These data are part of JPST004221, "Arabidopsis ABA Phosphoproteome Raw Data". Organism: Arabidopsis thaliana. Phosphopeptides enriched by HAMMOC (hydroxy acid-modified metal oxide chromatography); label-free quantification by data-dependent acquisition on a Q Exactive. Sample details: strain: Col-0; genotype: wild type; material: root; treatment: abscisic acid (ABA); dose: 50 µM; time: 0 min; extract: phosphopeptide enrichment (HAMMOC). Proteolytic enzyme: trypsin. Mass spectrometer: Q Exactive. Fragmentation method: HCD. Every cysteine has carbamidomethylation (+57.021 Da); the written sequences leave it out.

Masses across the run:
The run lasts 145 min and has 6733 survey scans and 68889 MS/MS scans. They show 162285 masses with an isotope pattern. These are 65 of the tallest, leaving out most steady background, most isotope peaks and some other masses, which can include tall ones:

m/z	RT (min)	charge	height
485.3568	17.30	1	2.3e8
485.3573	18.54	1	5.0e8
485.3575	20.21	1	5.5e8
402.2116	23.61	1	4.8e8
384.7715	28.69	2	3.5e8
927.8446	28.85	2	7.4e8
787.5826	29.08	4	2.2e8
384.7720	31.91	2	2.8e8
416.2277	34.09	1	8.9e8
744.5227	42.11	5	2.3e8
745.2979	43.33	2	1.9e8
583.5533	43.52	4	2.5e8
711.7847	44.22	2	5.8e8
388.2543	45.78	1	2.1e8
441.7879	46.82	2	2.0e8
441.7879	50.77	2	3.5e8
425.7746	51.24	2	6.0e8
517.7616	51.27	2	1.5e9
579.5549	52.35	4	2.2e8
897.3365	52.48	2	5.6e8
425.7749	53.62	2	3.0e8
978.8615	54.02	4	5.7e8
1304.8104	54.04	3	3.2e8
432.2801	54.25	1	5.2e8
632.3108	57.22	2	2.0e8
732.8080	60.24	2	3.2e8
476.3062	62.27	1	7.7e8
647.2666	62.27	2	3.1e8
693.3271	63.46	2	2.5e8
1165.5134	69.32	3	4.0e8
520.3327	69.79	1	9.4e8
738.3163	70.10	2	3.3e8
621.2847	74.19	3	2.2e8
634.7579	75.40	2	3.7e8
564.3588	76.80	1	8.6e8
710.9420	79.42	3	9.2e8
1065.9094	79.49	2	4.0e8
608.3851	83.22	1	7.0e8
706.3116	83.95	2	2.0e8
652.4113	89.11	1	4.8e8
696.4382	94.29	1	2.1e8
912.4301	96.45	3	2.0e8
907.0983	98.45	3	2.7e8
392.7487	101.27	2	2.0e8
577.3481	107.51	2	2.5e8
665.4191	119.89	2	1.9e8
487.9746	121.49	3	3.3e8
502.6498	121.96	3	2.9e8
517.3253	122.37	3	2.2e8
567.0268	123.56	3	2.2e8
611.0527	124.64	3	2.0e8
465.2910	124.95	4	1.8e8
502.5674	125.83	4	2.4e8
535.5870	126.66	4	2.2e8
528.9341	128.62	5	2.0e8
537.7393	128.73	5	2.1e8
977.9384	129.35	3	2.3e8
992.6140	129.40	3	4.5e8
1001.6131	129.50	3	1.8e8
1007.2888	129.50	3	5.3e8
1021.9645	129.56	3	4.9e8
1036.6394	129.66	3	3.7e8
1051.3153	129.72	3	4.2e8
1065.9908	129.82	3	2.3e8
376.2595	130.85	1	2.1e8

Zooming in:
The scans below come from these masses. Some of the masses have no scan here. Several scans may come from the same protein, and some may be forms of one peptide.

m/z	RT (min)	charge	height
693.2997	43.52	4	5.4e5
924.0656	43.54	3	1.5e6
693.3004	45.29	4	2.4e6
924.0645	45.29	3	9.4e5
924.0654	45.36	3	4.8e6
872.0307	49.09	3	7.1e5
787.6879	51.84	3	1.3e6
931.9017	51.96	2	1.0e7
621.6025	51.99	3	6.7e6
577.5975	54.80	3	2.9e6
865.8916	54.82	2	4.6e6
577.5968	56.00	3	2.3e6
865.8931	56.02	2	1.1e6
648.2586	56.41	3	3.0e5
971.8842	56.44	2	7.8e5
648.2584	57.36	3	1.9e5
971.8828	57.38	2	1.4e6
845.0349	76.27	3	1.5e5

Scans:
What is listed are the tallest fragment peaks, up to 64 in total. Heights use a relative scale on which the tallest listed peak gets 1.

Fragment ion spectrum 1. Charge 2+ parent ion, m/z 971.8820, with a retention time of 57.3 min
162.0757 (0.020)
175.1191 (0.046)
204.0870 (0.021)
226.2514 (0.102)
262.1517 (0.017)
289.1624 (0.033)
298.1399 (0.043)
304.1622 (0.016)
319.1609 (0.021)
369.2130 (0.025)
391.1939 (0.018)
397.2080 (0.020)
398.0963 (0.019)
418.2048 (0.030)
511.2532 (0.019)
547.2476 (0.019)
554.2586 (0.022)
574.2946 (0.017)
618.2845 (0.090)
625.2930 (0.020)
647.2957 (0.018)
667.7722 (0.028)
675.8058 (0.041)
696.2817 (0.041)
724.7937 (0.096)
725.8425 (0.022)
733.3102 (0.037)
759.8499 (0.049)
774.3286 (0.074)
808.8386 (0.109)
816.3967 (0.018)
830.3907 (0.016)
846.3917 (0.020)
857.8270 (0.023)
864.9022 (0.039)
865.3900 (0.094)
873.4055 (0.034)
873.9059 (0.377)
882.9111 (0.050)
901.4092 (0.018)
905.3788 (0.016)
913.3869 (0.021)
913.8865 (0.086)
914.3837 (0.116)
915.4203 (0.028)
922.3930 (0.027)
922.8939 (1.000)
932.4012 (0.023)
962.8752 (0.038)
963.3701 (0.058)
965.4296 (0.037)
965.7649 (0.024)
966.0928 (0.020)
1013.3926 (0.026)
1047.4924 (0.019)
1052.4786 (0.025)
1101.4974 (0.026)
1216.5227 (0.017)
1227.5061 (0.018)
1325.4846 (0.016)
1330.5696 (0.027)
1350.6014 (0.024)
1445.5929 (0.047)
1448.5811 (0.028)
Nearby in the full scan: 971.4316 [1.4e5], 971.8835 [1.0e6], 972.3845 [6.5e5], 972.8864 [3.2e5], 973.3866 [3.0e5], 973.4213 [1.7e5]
Fragment annotation:
m/z 175.12: y_1 +R
m/z 304.16: y_2 +E
m/z 418.20: y_3 +N
m/z 547.25: y_4 +E
m/z 618.28: y_5 +A
m/z 733.31: y_6 +D
m/z 846.39: y_7 +L
m/z 1013.39: y_8 +S[Phospho]
m/z 667.77: y_11^2+ +PSH
m/z 696.28: y_12^2+ +G
m/z 1448.58: y_13 +G
m/z 724.79: y_13^2+
m/z 774.33: y_14^2+ +V
m/z 857.83: y_15^2+ +S[Phospho]
m/z 1325.48: b_12
m/z 915.42: y_8-H3PO4
m/z 1052.48: y_9-H3PO4
m/z 647.30: y_12-H3PO4^2+
m/z 1350.60: y_13-H3PO4
m/z 675.81: y_13-H3PO4^2+
m/z 808.84: y_15-H3PO4^2+
m/z 298.14: b_3-H3PO4
m/z 397.21: b_4-H3PO4
m/z 511.25: b_6-H3PO4
m/z 1227.51: b_12-H3PO4
m/z 922.89: precursor-H3PO4^2+
m/z 962.88: precursor-H2O^2+
m/z 963.37: precursor-NH3^2+
Possible sequences:
1. DLS[Phospho]VGGPSHS[Phospho]LDAENER: 0.99

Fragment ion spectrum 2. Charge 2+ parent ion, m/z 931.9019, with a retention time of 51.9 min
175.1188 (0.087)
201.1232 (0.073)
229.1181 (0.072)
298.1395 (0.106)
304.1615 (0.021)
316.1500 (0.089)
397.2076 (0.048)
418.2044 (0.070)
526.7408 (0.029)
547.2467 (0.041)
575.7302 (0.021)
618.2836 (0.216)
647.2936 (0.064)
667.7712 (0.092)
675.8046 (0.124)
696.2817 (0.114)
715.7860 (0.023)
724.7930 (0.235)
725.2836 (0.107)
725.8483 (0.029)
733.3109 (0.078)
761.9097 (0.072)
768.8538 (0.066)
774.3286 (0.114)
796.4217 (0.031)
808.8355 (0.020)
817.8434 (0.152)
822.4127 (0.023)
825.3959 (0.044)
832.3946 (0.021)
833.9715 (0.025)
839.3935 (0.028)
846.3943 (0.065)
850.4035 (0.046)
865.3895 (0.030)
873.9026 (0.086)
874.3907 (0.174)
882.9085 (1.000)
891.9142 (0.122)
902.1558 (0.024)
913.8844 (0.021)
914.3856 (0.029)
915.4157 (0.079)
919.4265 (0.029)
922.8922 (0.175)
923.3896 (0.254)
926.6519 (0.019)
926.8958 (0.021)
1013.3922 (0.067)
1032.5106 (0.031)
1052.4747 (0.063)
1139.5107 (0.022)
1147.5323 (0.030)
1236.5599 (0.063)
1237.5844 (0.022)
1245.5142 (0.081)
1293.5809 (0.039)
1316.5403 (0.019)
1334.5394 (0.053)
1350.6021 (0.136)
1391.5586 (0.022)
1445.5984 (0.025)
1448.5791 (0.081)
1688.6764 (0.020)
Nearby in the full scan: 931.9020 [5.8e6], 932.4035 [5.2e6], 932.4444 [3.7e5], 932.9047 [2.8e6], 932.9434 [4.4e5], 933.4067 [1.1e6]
Relative to scan 1, the neutral mass is about 79.96 Da lighter. Shared peaks include scan 1's y_6, y_7, y_8, y_11^2+, y_12^2+, y_13, y_13^2+ and y_14^2+. Shifted by that mass, divided by the ion's charge: scan 1's b_12 to 1245.51, y_15^2+ to 817.84.
Fragment annotation:
m/z 175.12: y_1 +R
m/z 304.16: y_2 +E
m/z 418.20: y_3 +N
m/z 547.25: y_4 +E
m/z 618.28: y_5 +A
m/z 733.31: y_6 +D
m/z 846.39: y_7 +L
m/z 1013.39: y_8 +S[Phospho]
m/z 575.73: y_9^2+ +H
m/z 1334.54: y_11 +PS
m/z 667.77: y_11^2+
m/z 1391.56: y_12 +G
m/z 696.28: y_12^2+
m/z 1448.58: y_13 +G
m/z 724.79: y_13^2+
m/z 774.33: y_14^2+ +V
m/z 817.84: y_15^2+ +S
m/z 874.39: y_16^2+ +L
m/z 229.12: b_2 +DL
m/z 316.15: b_3 +S
m/z 850.40: b_9
m/z 1245.51: b_12 +S[Phospho]LD
m/z 1316.54: b_13 +A
m/z 1445.60: b_14 +E
m/z 1688.68: b_16 +NE
m/z 915.42: y_8-H3PO4
m/z 1052.47: y_9-H3PO4
m/z 526.74: y_9-H3PO4^2+
m/z 1139.51: y_10-H3PO4
m/z 1236.56: y_11-H3PO4
m/z 1293.58: y_12-H3PO4
m/z 647.29: y_12-H3PO4^2+
m/z 1350.60: y_13-H3PO4
m/z 675.80: y_13-H3PO4^2+
m/z 715.79: y_13-H2O^2+
m/z 768.85: y_15-H3PO4^2+
m/z 808.84: y_15-H2O^2+
m/z 825.40: y_16-H3PO4^2+
m/z 298.14: b_3-H2O
m/z 397.21: b_4-H2O
m/z 832.39: b_9-H2O
m/z 919.43: b_10-H3PO4
m/z 1032.51: b_11-H3PO4
m/z 1147.53: b_12-H3PO4
m/z 201.12: a_2
m/z 822.41: a_9
m/z 882.91: precursor-H3PO4^2+
m/z 922.89: precursor-H2O^2+
m/z 923.39: precursor-NH3^2+
Possible sequences:
1. DLSVGGPSHS[Phospho]LDAENER: 0.99

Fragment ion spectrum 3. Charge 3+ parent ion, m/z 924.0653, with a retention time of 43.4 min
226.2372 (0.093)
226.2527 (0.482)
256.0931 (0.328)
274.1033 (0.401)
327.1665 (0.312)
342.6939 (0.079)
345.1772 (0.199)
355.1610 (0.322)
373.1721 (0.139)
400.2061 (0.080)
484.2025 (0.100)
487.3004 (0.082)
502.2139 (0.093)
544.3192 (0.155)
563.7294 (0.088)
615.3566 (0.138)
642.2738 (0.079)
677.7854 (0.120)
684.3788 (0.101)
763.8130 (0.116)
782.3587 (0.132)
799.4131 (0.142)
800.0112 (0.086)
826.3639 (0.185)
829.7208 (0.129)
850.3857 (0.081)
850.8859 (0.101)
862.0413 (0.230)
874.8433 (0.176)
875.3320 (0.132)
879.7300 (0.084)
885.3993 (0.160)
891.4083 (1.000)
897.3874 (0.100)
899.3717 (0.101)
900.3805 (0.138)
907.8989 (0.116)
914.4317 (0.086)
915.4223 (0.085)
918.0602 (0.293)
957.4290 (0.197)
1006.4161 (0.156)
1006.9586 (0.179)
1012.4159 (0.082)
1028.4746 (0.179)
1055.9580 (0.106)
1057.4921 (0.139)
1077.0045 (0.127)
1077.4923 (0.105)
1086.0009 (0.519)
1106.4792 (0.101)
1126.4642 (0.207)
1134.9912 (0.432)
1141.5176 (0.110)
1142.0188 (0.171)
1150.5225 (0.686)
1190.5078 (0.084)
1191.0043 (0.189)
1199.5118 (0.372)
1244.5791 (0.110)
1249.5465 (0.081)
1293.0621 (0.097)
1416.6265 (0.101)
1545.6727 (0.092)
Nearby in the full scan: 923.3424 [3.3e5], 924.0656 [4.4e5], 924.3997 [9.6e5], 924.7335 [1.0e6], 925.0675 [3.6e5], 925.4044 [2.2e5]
Fragment annotation:
m/z 487.30: y_4
m/z 544.32: y_5 +G
m/z 615.36: y_6 +A
m/z 782.36: y_7 +S[Phospho]
m/z 897.39: y_8 +D
m/z 1012.42: y_9 +D
m/z 1126.46: y_10 +N
m/z 563.73: y_10^2+
m/z 677.79: y_12^2+ +EV
m/z 763.81: y_14^2+ +GD
m/z 899.37: y_16^2+ +RD
m/z 1006.42: y_18^2+ +VD
m/z 1055.96: y_19^2+ +V
m/z 1106.48: y_20^2+ +T
m/z 1134.99: y_21^2+ +G
m/z 1199.51: y_22^2+ +E
m/z 862.04: y_24^3+ +SV
m/z 900.38: y_25^3+ +D
m/z 274.10: b_3 +ADS
m/z 373.17: b_4 +V
m/z 502.21: b_5 +E
m/z 1244.58: b_12
m/z 1416.63: b_14 +GD
m/z 1545.67: b_15 +E
m/z 684.38: y_7-H3PO4
m/z 342.69: y_7-H3PO4^2+
m/z 799.41: y_8-H3PO4
m/z 400.21: y_8-H3PO4^2+
m/z 914.43: y_9-H3PO4
m/z 1028.47: y_10-H3PO4
m/z 850.39: y_16-H3PO4^2+
m/z 907.90: y_17-H3PO4^2+
m/z 957.43: y_18-H3PO4^2+
m/z 1006.96: y_19-H3PO4^2+
m/z 1057.49: y_20-H3PO4^2+
m/z 1086.00: y_21-H3PO4^2+
m/z 1150.52: y_22-H3PO4^2+
m/z 1190.51: y_22-H2O^2+
m/z 1191.00: y_22-NH3^2+
m/z 256.09: b_3-H2O
m/z 355.16: b_4-H2O
m/z 484.20: b_5-H2O
m/z 642.27: b_7-H2O
m/z 1249.55: b_25-H3PO4^2+
m/z 345.18: a_4
m/z 891.41: precursor-H3PO4^3+
m/z 918.06: precursor-H2O^3+
m/z 850.89: y_16-H3PO4^2+ M+1
Possible sequences:
1. ADSVEGTVVDRDGDEVNDDS[Phospho]AGPSKR: 0.99

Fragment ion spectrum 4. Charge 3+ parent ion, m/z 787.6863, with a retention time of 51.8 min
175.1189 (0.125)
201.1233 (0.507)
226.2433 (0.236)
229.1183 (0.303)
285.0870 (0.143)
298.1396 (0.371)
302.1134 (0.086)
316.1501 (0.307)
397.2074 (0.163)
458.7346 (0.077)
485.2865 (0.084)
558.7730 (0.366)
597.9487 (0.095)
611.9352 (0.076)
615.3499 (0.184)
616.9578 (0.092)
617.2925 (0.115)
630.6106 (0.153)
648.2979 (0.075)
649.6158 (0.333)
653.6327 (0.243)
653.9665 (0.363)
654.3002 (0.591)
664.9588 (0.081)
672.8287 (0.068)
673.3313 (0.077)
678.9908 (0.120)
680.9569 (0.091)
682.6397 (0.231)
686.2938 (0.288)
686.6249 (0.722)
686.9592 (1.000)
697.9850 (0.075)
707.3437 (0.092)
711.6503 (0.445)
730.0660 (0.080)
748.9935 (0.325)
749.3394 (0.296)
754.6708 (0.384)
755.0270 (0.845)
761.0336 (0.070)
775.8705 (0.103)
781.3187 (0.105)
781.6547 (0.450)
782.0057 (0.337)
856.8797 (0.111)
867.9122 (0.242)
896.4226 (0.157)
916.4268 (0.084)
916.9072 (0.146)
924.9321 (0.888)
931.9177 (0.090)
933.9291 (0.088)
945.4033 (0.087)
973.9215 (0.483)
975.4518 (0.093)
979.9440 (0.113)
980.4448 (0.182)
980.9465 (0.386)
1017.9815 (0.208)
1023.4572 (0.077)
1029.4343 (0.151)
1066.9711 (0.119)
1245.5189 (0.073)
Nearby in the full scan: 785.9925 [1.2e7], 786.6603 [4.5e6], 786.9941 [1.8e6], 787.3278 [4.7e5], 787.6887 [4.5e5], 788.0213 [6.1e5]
Against scan 2, the neutral mass is about 498.25 Da heavier. Recurring here: scan 2's b_2, b_3, b_12 and y_1. Moved by the same mass, divided by the ion's charge: that scan's y_11^2+ to 916.91 (y_15^2+ here), y_12^2+ to 945.40 (y_16^2+ here), y_13^2+ to 973.92 (y_17^2+ here), y_14^2+ to 1023.46 (y_18^2+ here), y_15^2+ to 1066.97 (y_19^2+ here).
Fragment annotation:
m/z 175.12: y_1 +R
m/z 458.73: y_7^2+
m/z 558.77: y_9^2+ +AE
m/z 672.83: y_11^2+ +LD
m/z 916.91: y_15^2+
m/z 945.40: y_16^2+ +G
m/z 973.92: y_17^2+ +G
m/z 1023.46: y_18^2+ +V
m/z 682.64: y_18^3+
m/z 1066.97: y_19^2+ +S
m/z 711.65: y_19^3+
m/z 749.34: y_20^3+ +L
m/z 229.12: b_2 +DL
m/z 316.15: b_3 +S
m/z 1245.52: b_12
m/z 707.34: y_12-H3PO4^2+
m/z 775.87: y_13-H3PO4^2+
m/z 867.91: y_15-H3PO4^2+
m/z 896.42: y_16-H3PO4^2+
m/z 924.93: y_17-H3PO4^2+
m/z 1017.98: y_19-H3PO4^2+
m/z 298.14: b_3-H2O
m/z 397.21: b_4-H2O
m/z 201.12: a_2
m/z 755.03: precursor-H3PO4^3+
m/z 782.01: precursor-NH3^3+
m/z 673.33: y_11^2+ M+1
Possible sequences:
1. DLSVGGPSHS[Phospho]LDAENEREVNR: 0.95

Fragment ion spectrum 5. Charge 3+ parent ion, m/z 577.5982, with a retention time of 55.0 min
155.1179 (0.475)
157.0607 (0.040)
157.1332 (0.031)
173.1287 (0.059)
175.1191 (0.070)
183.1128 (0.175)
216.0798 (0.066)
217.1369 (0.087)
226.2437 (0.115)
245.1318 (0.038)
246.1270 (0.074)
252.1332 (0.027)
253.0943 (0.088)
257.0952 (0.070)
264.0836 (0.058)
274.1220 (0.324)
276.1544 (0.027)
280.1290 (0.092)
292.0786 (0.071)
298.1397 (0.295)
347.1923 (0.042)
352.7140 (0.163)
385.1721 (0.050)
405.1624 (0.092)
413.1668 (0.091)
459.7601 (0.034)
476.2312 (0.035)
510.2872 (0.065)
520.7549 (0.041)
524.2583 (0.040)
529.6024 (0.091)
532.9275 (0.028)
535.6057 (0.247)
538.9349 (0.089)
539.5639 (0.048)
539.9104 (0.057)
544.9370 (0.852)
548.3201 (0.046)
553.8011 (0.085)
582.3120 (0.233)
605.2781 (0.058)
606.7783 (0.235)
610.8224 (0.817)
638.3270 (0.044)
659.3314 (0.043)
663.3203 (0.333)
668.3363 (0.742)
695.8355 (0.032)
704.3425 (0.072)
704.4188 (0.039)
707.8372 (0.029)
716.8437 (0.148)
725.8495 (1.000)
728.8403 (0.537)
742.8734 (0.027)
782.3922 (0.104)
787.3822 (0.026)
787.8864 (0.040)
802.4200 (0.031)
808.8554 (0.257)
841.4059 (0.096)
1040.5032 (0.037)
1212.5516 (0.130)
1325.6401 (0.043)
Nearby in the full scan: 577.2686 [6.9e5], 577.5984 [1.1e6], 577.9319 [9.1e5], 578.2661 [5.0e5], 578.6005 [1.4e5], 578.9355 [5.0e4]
Fragment annotation:
m/z 175.12: y_1 +R
m/z 548.32: y_4 +PYL
m/z 704.42: y_5 +R
m/z 352.71: y_5^2+
m/z 459.76: y_7^2+ +VD
m/z 510.29: y_8^2+ +T
m/z 553.80: y_9^2+ +S
m/z 582.31: y_10^2+ +G
m/z 610.82: y_11^2+ +G
m/z 668.34: y_12^2+ +D
m/z 725.85: y_13^2+ +D
m/z 782.39: y_14^2+ +L
m/z 802.42: y_6-NH3
m/z 659.33: y_12-H2O^2+
m/z 716.84: y_13-H2O^2+
m/z 183.11: b_2-H3PO4
m/z 298.14: b_3-H3PO4
m/z 413.17: b_4-H3PO4
m/z 253.09: a_2
m/z 544.94: precursor-H3PO4^3+
Possible sequences:
1. S[Phospho]LDDGGSTVDRPYLR: 0.99

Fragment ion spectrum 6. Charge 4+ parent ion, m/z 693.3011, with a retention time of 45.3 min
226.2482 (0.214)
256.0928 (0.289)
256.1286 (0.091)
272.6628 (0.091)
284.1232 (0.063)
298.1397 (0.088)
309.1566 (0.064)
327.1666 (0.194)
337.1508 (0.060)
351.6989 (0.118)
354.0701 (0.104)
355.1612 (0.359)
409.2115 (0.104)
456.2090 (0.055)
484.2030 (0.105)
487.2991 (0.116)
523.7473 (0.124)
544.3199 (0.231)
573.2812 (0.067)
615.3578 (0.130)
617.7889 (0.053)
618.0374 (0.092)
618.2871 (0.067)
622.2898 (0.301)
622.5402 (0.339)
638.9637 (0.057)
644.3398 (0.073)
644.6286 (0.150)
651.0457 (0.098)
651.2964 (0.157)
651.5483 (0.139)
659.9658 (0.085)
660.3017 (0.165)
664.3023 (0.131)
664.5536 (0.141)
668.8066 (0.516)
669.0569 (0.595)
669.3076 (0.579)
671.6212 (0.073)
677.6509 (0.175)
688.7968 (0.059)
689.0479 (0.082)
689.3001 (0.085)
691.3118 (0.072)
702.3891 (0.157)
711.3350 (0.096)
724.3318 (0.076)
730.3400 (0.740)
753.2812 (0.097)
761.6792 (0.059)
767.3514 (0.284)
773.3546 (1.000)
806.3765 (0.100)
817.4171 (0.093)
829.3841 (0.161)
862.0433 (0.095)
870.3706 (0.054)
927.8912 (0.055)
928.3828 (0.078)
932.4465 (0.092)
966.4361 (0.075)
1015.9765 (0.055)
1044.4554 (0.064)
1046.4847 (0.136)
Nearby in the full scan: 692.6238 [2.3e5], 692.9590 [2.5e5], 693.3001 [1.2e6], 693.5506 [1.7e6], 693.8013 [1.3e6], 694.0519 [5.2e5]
Same neutral mass as scan 3, at another charge, but 2 min later. A modification may sit on another residue here, which would move the fragments between the two sites. Recurring here: that scan's y_4, y_5, y_6 and y_24^3+.
Fragment annotation:
m/z 487.30: y_4
m/z 544.32: y_5 +G
m/z 272.66: y_5^2+
m/z 615.36: y_6 +A
m/z 702.39: y_7 +S
m/z 351.70: y_7^2+
m/z 817.42: y_8 +D
m/z 409.21: y_8^2+
m/z 932.45: y_9 +D
m/z 1046.48: y_10 +N
m/z 523.75: y_10^2+
m/z 573.28: y_11^2+ +V
m/z 966.44: y_18^2+
m/z 644.63: y_18^3+
m/z 1015.98: y_19^2+ +V
m/z 677.65: y_19^3+
m/z 711.34: y_20^3+ +T
m/z 730.34: y_21^3+ +G
m/z 773.35: y_22^3+ +E
m/z 806.38: y_23^3+ +V
m/z 862.04: y_24^3+ +S[Phospho]
m/z 354.07: b_3 +ADS[Phospho]
m/z 256.09: b_3-H3PO4
m/z 355.16: b_4-H3PO4
m/z 484.20: b_5-H3PO4
m/z 668.81: precursor-H3PO4^4+
m/z 688.80: precursor-H2O^4+
m/z 689.05: precursor-NH3^4+
m/z 669.06: precursor-H3PO4^4+ M+1
m/z 669.31: precursor-H3PO4^4+ M+2
m/z 689.30: precursor-NH3^4+ M+1
Possible sequences:
1. ADS[Phospho]VEGTVVDRDGDEVNDDSAGPSKR: 0.98

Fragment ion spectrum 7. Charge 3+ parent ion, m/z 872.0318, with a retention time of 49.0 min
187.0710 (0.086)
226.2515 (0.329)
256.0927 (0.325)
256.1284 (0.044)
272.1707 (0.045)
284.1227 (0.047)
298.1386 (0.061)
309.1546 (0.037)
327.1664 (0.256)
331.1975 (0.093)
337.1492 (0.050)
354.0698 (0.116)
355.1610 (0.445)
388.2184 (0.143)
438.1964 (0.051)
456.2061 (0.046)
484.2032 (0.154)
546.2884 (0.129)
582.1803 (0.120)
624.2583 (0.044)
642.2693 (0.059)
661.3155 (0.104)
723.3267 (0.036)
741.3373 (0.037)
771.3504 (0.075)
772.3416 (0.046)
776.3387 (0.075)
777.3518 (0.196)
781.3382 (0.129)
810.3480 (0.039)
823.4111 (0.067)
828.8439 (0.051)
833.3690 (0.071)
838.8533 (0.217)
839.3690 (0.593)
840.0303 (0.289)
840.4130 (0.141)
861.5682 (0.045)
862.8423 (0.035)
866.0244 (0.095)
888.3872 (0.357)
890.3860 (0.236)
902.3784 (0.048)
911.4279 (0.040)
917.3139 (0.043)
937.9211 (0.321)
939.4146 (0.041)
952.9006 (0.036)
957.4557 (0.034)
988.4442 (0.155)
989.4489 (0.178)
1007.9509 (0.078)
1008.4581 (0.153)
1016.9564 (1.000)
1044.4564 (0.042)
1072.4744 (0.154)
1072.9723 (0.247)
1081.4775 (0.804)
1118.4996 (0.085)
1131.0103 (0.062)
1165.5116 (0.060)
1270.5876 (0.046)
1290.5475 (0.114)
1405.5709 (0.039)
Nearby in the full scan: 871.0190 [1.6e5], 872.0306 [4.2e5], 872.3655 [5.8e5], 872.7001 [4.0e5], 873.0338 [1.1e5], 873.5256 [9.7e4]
Relative to scan 6, this peptide measures about 156.10 Da lighter. The peaks in common include scan 6's b_3. Moved by the same mass: scan 6's y_4 to 331.20 (y_3 here), y_5 to 388.22 (y_4 here), y_7 to 546.29 (y_6 here), y_8 to 661.32 (y_7 here), y_9 to 776.34 (y_8 here).
Fragment annotation:
m/z 331.20: y_3 +PSK
m/z 388.22: y_4 +G
m/z 546.29: y_6 +SA
m/z 661.32: y_7 +D
m/z 776.34: y_8 +D
m/z 890.39: y_9 +N
m/z 989.45: y_10 +V
m/z 1118.50: y_11 +E
m/z 1290.55: y_13 +GD
m/z 1405.57: y_14 +D
m/z 781.34: y_15^2+ +R
m/z 838.85: y_16^2+ +D
m/z 888.39: y_17^2+ +V
m/z 937.92: y_18^2+ +V
m/z 988.44: y_19^2+ +T
m/z 1016.96: y_20^2+ +G
m/z 1081.48: y_21^2+ +E
m/z 1131.01: y_22^2+ +V
m/z 187.07: b_2 +AD
m/z 354.07: b_3 +S[Phospho]
m/z 582.18: b_5 +VE
m/z 772.34: y_15-H2O^2+
m/z 1007.95: y_20-H2O^2+
m/z 1072.47: y_21-H2O^2+
m/z 1072.97: y_21-NH3^2+
m/z 1165.51: y_23-H3PO4^2+
m/z 256.09: b_3-H3PO4
m/z 355.16: b_4-H3PO4
m/z 484.20: b_5-H3PO4
m/z 642.27: b_7-H3PO4
m/z 741.34: b_8-H3PO4
m/z 840.41: b_9-H3PO4
m/z 839.37: precursor-H3PO4^3+
m/z 866.02: precursor-H2O^3+
m/z 1008.46: y_20-H2O^2+ M+1
Possible sequences:
1. ADS[Phospho]VEGTVVDRDGDEVNDDSAGPSK: 0.99

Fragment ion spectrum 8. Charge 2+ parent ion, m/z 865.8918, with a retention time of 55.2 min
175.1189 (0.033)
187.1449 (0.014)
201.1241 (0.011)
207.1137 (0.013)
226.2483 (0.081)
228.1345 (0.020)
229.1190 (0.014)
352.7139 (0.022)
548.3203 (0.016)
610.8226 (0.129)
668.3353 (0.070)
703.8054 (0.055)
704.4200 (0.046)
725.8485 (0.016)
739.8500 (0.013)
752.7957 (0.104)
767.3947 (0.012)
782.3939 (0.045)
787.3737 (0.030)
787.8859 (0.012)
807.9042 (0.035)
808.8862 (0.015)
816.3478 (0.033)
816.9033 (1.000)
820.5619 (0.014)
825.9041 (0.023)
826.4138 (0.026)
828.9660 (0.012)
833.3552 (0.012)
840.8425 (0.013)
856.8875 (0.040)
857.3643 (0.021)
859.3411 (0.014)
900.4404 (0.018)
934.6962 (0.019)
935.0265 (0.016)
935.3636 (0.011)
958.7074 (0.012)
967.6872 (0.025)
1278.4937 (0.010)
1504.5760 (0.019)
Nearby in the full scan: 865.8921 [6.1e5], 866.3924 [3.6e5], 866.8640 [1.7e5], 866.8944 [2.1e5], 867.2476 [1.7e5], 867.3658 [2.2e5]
The same neutral mass as scan 5, in a different charge state and at about the same time. Shared peaks include scan 5's y_1, y_4, y_5, y_11^2+, y_12^2+, y_13^2+ and y_14^2+.
Fragment annotation:
m/z 175.12: y_1 +R
m/z 548.32: y_4 +PYL
m/z 704.42: y_5 +R
m/z 610.82: y_11^2+
m/z 668.34: y_12^2+ +D
m/z 725.85: y_13^2+ +D
m/z 782.39: y_14^2+ +L
m/z 816.90: precursor-H3PO4^2+
m/z 856.89: precursor-H2O^2+
m/z 201.12: int TV
m/z 229.12: int LD
Possible sequences:
1. S[Phospho]LDDGGSTVDRPYLR: 0.95

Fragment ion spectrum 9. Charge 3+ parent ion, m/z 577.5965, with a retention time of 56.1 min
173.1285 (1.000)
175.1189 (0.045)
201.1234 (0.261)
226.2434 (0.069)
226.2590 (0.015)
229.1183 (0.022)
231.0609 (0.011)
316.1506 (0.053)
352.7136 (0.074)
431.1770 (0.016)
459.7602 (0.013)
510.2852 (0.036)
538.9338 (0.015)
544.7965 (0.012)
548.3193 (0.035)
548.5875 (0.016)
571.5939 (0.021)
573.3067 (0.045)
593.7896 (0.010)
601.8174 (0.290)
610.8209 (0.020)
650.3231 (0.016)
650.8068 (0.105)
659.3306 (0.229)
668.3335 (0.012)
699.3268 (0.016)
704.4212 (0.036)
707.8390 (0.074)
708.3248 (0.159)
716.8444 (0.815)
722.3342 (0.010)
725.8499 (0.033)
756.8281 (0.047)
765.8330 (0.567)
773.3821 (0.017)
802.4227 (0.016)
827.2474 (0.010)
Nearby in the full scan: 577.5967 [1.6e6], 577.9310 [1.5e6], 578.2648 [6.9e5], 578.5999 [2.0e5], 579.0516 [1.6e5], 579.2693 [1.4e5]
Same neutral mass as scan 8, in a different charge state. A modification may sit on another residue here, which would move the fragments between the two sites. Shared peaks include that scan's y_1, y_4 and y_5.
Fragment annotation:
m/z 175.12: y_1 +R
m/z 548.32: y_4 +PYL
m/z 704.42: y_5 +R
m/z 352.71: y_5^2+
m/z 459.76: y_7^2+ +VD
m/z 510.29: y_8^2+ +T
m/z 593.79: y_9^2+ +S[Phospho]
m/z 650.81: y_11^2+ +GG
m/z 708.32: y_12^2+ +D
m/z 765.83: y_13^2+ +D
m/z 548.59: y_14^3+ +L
m/z 201.12: b_2 +SL
m/z 316.15: b_3 +D
m/z 431.18: b_4 +D
m/z 802.42: y_6-NH3
m/z 544.80: y_9-H3PO4^2+
m/z 573.31: y_10-H3PO4^2+
m/z 601.82: y_11-H3PO4^2+
m/z 659.33: y_12-H3PO4^2+
m/z 716.84: y_13-H3PO4^2+
m/z 756.83: y_13-H2O^2+
m/z 773.38: y_14-H3PO4^2+
m/z 173.13: a_2
m/z 571.59: precursor-H2O^3+
m/z 229.12: int LD
m/z 231.06: int DD
Possible sequences:
1. SLDDGGS[Phospho]TVDRPYLR: 0.98

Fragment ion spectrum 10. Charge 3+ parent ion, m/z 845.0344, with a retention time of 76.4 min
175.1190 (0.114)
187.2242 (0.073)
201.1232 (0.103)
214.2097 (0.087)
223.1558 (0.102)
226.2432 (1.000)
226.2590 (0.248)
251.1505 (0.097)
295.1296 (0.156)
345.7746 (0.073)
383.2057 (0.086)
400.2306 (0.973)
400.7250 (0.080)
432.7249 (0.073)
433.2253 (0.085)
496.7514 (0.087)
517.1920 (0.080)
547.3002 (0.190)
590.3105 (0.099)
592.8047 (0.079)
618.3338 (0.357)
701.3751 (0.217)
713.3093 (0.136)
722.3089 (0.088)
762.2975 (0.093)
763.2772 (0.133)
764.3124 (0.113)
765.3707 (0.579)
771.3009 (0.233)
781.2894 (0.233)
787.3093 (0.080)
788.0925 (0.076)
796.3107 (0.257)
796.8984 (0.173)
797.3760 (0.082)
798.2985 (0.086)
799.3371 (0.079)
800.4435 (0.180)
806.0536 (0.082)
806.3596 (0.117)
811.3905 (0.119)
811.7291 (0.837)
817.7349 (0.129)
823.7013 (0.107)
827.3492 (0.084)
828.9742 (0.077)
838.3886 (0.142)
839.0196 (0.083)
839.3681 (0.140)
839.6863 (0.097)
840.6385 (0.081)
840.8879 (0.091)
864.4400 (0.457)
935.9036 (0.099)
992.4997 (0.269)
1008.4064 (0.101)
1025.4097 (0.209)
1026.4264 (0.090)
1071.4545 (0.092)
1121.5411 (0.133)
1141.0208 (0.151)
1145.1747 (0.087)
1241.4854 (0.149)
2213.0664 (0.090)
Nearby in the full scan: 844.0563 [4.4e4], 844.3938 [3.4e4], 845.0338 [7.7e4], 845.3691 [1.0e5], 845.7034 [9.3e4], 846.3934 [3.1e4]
Fragment annotation:
m/z 175.12: y_1 +R
m/z 400.23: y_4 +PGA
m/z 547.30: y_5 +F
m/z 618.33: y_6 +A
m/z 765.37: y_7 +M[Oxidation]
m/z 864.44: y_8 +V
m/z 432.72: y_8^2+
m/z 992.50: y_9 +Q
m/z 496.75: y_9^2+
m/z 1121.54: y_10 +E
m/z 781.29: b_6
m/z 1025.41: b_8 +PF
m/z 1241.49: b_10 +SE
m/z 771.30: b_13^2+ +GNE
m/z 383.21: y_4-NH3
m/z 701.38: y_7-CH4SO
m/z 800.44: y_8-CH4SO
m/z 400.73: y_8-CH4SO^2+
m/z 763.28: b_6-H2O
m/z 722.31: b_13-H3PO4^2+
m/z 762.30: b_13-H2O^2+
m/z 201.12: a_2
m/z 823.70: precursor-CH4SO^3+
Possible sequences:
1. EVNRS[Phospho]DPFSEGNEQVM[Oxidation]AFPGAR: 0.99

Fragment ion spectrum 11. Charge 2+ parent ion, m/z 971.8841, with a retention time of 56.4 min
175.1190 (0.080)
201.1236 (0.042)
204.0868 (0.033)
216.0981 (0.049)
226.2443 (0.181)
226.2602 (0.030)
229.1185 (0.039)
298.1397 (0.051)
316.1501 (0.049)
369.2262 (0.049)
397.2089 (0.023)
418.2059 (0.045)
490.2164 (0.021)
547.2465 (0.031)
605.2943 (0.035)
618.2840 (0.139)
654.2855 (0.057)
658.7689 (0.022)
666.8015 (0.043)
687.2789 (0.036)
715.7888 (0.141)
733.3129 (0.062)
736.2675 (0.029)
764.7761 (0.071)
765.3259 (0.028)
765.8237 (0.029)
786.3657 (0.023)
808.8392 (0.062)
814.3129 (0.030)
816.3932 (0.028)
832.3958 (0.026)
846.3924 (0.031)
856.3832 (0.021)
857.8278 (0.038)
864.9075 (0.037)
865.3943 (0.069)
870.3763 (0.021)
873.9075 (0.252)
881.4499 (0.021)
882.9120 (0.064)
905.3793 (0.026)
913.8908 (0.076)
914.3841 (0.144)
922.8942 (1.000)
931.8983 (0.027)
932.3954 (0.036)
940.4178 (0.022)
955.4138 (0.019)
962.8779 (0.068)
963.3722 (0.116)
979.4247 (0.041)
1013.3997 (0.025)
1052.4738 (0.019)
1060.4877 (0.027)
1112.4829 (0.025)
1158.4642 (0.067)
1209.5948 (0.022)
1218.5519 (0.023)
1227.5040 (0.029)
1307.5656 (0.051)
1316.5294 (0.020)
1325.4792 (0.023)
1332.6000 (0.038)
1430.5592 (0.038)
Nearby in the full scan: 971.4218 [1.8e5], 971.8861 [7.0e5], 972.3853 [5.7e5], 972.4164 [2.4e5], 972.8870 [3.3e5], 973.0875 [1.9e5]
The same precursor as scan 1. A modification may sit on another residue here, which would move the fragments between the two sites. The peaks in common include scan 1's y_1, y_3, y_4, y_5, y_6, y_7, y_8 and y_15^2+.
Fragment annotation:
m/z 175.12: y_1 +R
m/z 418.21: y_3 +NE
m/z 547.25: y_4 +E
m/z 618.28: y_5 +A
m/z 733.31: y_6 +D
m/z 846.39: y_7 +L
m/z 1013.40: y_8 +S[Phospho]
m/z 736.27: y_12^2+
m/z 764.78: y_13^2+ +G
m/z 814.31: y_14^2+ +V
m/z 857.83: y_15^2+ +S
m/z 229.12: b_2 +DL
m/z 316.15: b_3 +S
m/z 1325.48: b_12
m/z 1052.47: y_9-H3PO4
m/z 1316.53: y_11-H3PO4
m/z 658.77: y_11-H3PO4^2+
m/z 687.28: y_12-H3PO4^2+
m/z 1430.56: y_13-H3PO4
m/z 715.79: y_13-H3PO4^2+
m/z 765.33: y_14-H3PO4^2+
m/z 808.84: y_15-H3PO4^2+
m/z 298.14: b_3-H2O
m/z 397.21: b_4-H2O
m/z 832.40: b_9-H3PO4
m/z 1112.48: b_11-H3PO4
m/z 1227.50: b_12-H3PO4
m/z 201.12: a_2
m/z 922.89: precursor-H3PO4^2+
m/z 962.88: precursor-H2O^2+
m/z 963.37: precursor-NH3^2+
m/z 765.82: y_14-H3PO4^2+ M+1
Possible sequences:
1. DLSVGGPS[Phospho]HS[Phospho]LDAENER: 0.99

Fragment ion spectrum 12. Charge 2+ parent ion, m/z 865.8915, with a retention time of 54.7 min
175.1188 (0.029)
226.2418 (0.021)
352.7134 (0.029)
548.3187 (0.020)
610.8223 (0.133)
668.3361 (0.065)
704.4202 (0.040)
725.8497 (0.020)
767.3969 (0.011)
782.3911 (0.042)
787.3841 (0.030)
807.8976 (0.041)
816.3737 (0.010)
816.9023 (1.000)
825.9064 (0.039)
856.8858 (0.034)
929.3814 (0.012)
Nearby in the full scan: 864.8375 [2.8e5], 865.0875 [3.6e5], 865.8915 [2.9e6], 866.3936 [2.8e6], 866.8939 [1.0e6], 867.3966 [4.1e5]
Same precursor as scan 8 and at about the same time. The peaks in common include that scan's y_1, y_4, y_5, y_11^2+, y_12^2+, y_13^2+ and y_14^2+.
Fragment annotation:
m/z 175.12: y_1 +R
m/z 548.32: y_4 +PYL
m/z 704.42: y_5 +R
m/z 610.82: y_11^2+
m/z 668.34: y_12^2+ +D
m/z 725.85: y_13^2+ +D
m/z 782.39: y_14^2+ +L
m/z 929.38: b_10-H3PO4
m/z 816.90: precursor-H3PO4^2+
m/z 856.89: precursor-H2O^2+
Possible sequences:
1. S[Phospho]LDDGGSTVDRPYLR: 0.99

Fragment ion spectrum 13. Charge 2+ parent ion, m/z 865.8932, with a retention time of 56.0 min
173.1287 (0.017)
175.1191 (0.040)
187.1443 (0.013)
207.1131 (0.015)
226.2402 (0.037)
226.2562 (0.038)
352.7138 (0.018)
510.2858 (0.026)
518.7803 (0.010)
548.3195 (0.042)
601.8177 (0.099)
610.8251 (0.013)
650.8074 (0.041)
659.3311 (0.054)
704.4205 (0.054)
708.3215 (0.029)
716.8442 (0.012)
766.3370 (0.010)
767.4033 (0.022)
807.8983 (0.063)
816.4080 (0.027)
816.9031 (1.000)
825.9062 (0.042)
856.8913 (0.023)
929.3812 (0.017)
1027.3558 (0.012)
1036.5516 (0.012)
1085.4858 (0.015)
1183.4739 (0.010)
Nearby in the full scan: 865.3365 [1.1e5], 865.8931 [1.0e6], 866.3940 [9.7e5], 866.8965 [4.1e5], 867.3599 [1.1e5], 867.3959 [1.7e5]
The same neutral mass as scan 5, in a different charge state. A modification may sit on another residue here, which would move the fragments between the two sites. The peaks in common include that scan's y_1, y_4, y_5 and y_8^2+.
Fragment annotation:
m/z 175.12: y_1 +R
m/z 548.32: y_4 +PYL
m/z 704.42: y_5 +R
m/z 510.29: y_8^2+ +TVD
m/z 650.81: y_11^2+ +GGS[Phospho]
m/z 708.32: y_12^2+ +D
m/z 1027.36: b_10
m/z 1183.47: b_11 +R
m/z 601.82: y_11-H3PO4^2+
m/z 659.33: y_12-H3PO4^2+
m/z 716.84: y_13-H3PO4^2+
m/z 929.38: b_10-H3PO4
m/z 1085.49: b_11-H3PO4
m/z 173.13: a_2
m/z 816.90: precursor-H3PO4^2+
m/z 856.89: precursor-H2O^2+
Possible sequences:
1. SLDDGGS[Phospho]TVDRPYLR: 0.95

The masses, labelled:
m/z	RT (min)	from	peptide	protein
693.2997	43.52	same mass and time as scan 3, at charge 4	ADSVEGTVVDRDGDEVNDDS[Phospho]AGPSKR	Uncharacterized protein (A0A654EBN1)
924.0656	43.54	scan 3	ADSVEGTVVDRDGDEVNDDS[Phospho]AGPSKR	Uncharacterized protein (A0A654EBN1)
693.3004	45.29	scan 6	ADS[Phospho]VEGTVVDRDGDEVNDDSAGPSKR	Uncharacterized protein (A0A654EBN1)
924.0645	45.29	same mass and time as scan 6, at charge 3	ADS[Phospho]VEGTVVDRDGDEVNDDSAGPSKR	Uncharacterized protein (A0A654EBN1)
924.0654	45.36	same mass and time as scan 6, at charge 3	ADS[Phospho]VEGTVVDRDGDEVNDDSAGPSKR	Uncharacterized protein (A0A654EBN1)
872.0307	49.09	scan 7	ADS[Phospho]VEGTVVDRDGDEVNDDSAGPSK	Uncharacterized protein (A0A654EBN1)
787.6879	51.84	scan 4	DLSVGGPSHS[Phospho]LDAENEREVNR	Uncharacterized protein (A0A654EBN1)
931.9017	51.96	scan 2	DLSVGGPSHS[Phospho]LDAENER	Uncharacterized protein (A0A654EBN1)
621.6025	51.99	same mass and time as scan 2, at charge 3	DLSVGGPSHS[Phospho]LDAENER	Uncharacterized protein (A0A654EBN1)
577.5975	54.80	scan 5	S[Phospho]LDDGGSTVDRPYLR	Uncharacterized protein (A0A654EBN1)
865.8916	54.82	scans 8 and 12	S[Phospho]LDDGGSTVDRPYLR	Uncharacterized protein (A0A654EBN1)
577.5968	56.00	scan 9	SLDDGGS[Phospho]TVDRPYLR	Uncharacterized protein (A0A654EBN1)
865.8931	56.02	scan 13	SLDDGGS[Phospho]TVDRPYLR	Uncharacterized protein (A0A654EBN1)
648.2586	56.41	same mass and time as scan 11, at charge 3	DLSVGGPS[Phospho]HS[Phospho]LDAENER	Uncharacterized protein (A0A654EBN1)
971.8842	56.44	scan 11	DLSVGGPS[Phospho]HS[Phospho]LDAENER	Uncharacterized protein (A0A654EBN1)
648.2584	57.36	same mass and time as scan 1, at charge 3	DLS[Phospho]VGGPSHS[Phospho]LDAENER	Uncharacterized protein (A0A654EBN1)
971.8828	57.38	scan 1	DLS[Phospho]VGGPSHS[Phospho]LDAENER	Uncharacterized protein (A0A654EBN1)
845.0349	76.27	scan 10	EVNRS[Phospho]DPFSEGNEQVM[Oxidation]AFPGAR	Uncharacterized protein (A0A654EBN1)

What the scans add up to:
- Scans 1, 2, 3, 4, 5, 6, 7, 8, 9, 10, 11, 12 and 13: 6 peptides of Uncharacterized protein (AN1_LOCUS1855, A0A654EBN1). These scans cover residues 485-499, 503-528 and 545-583 of its 958 residues.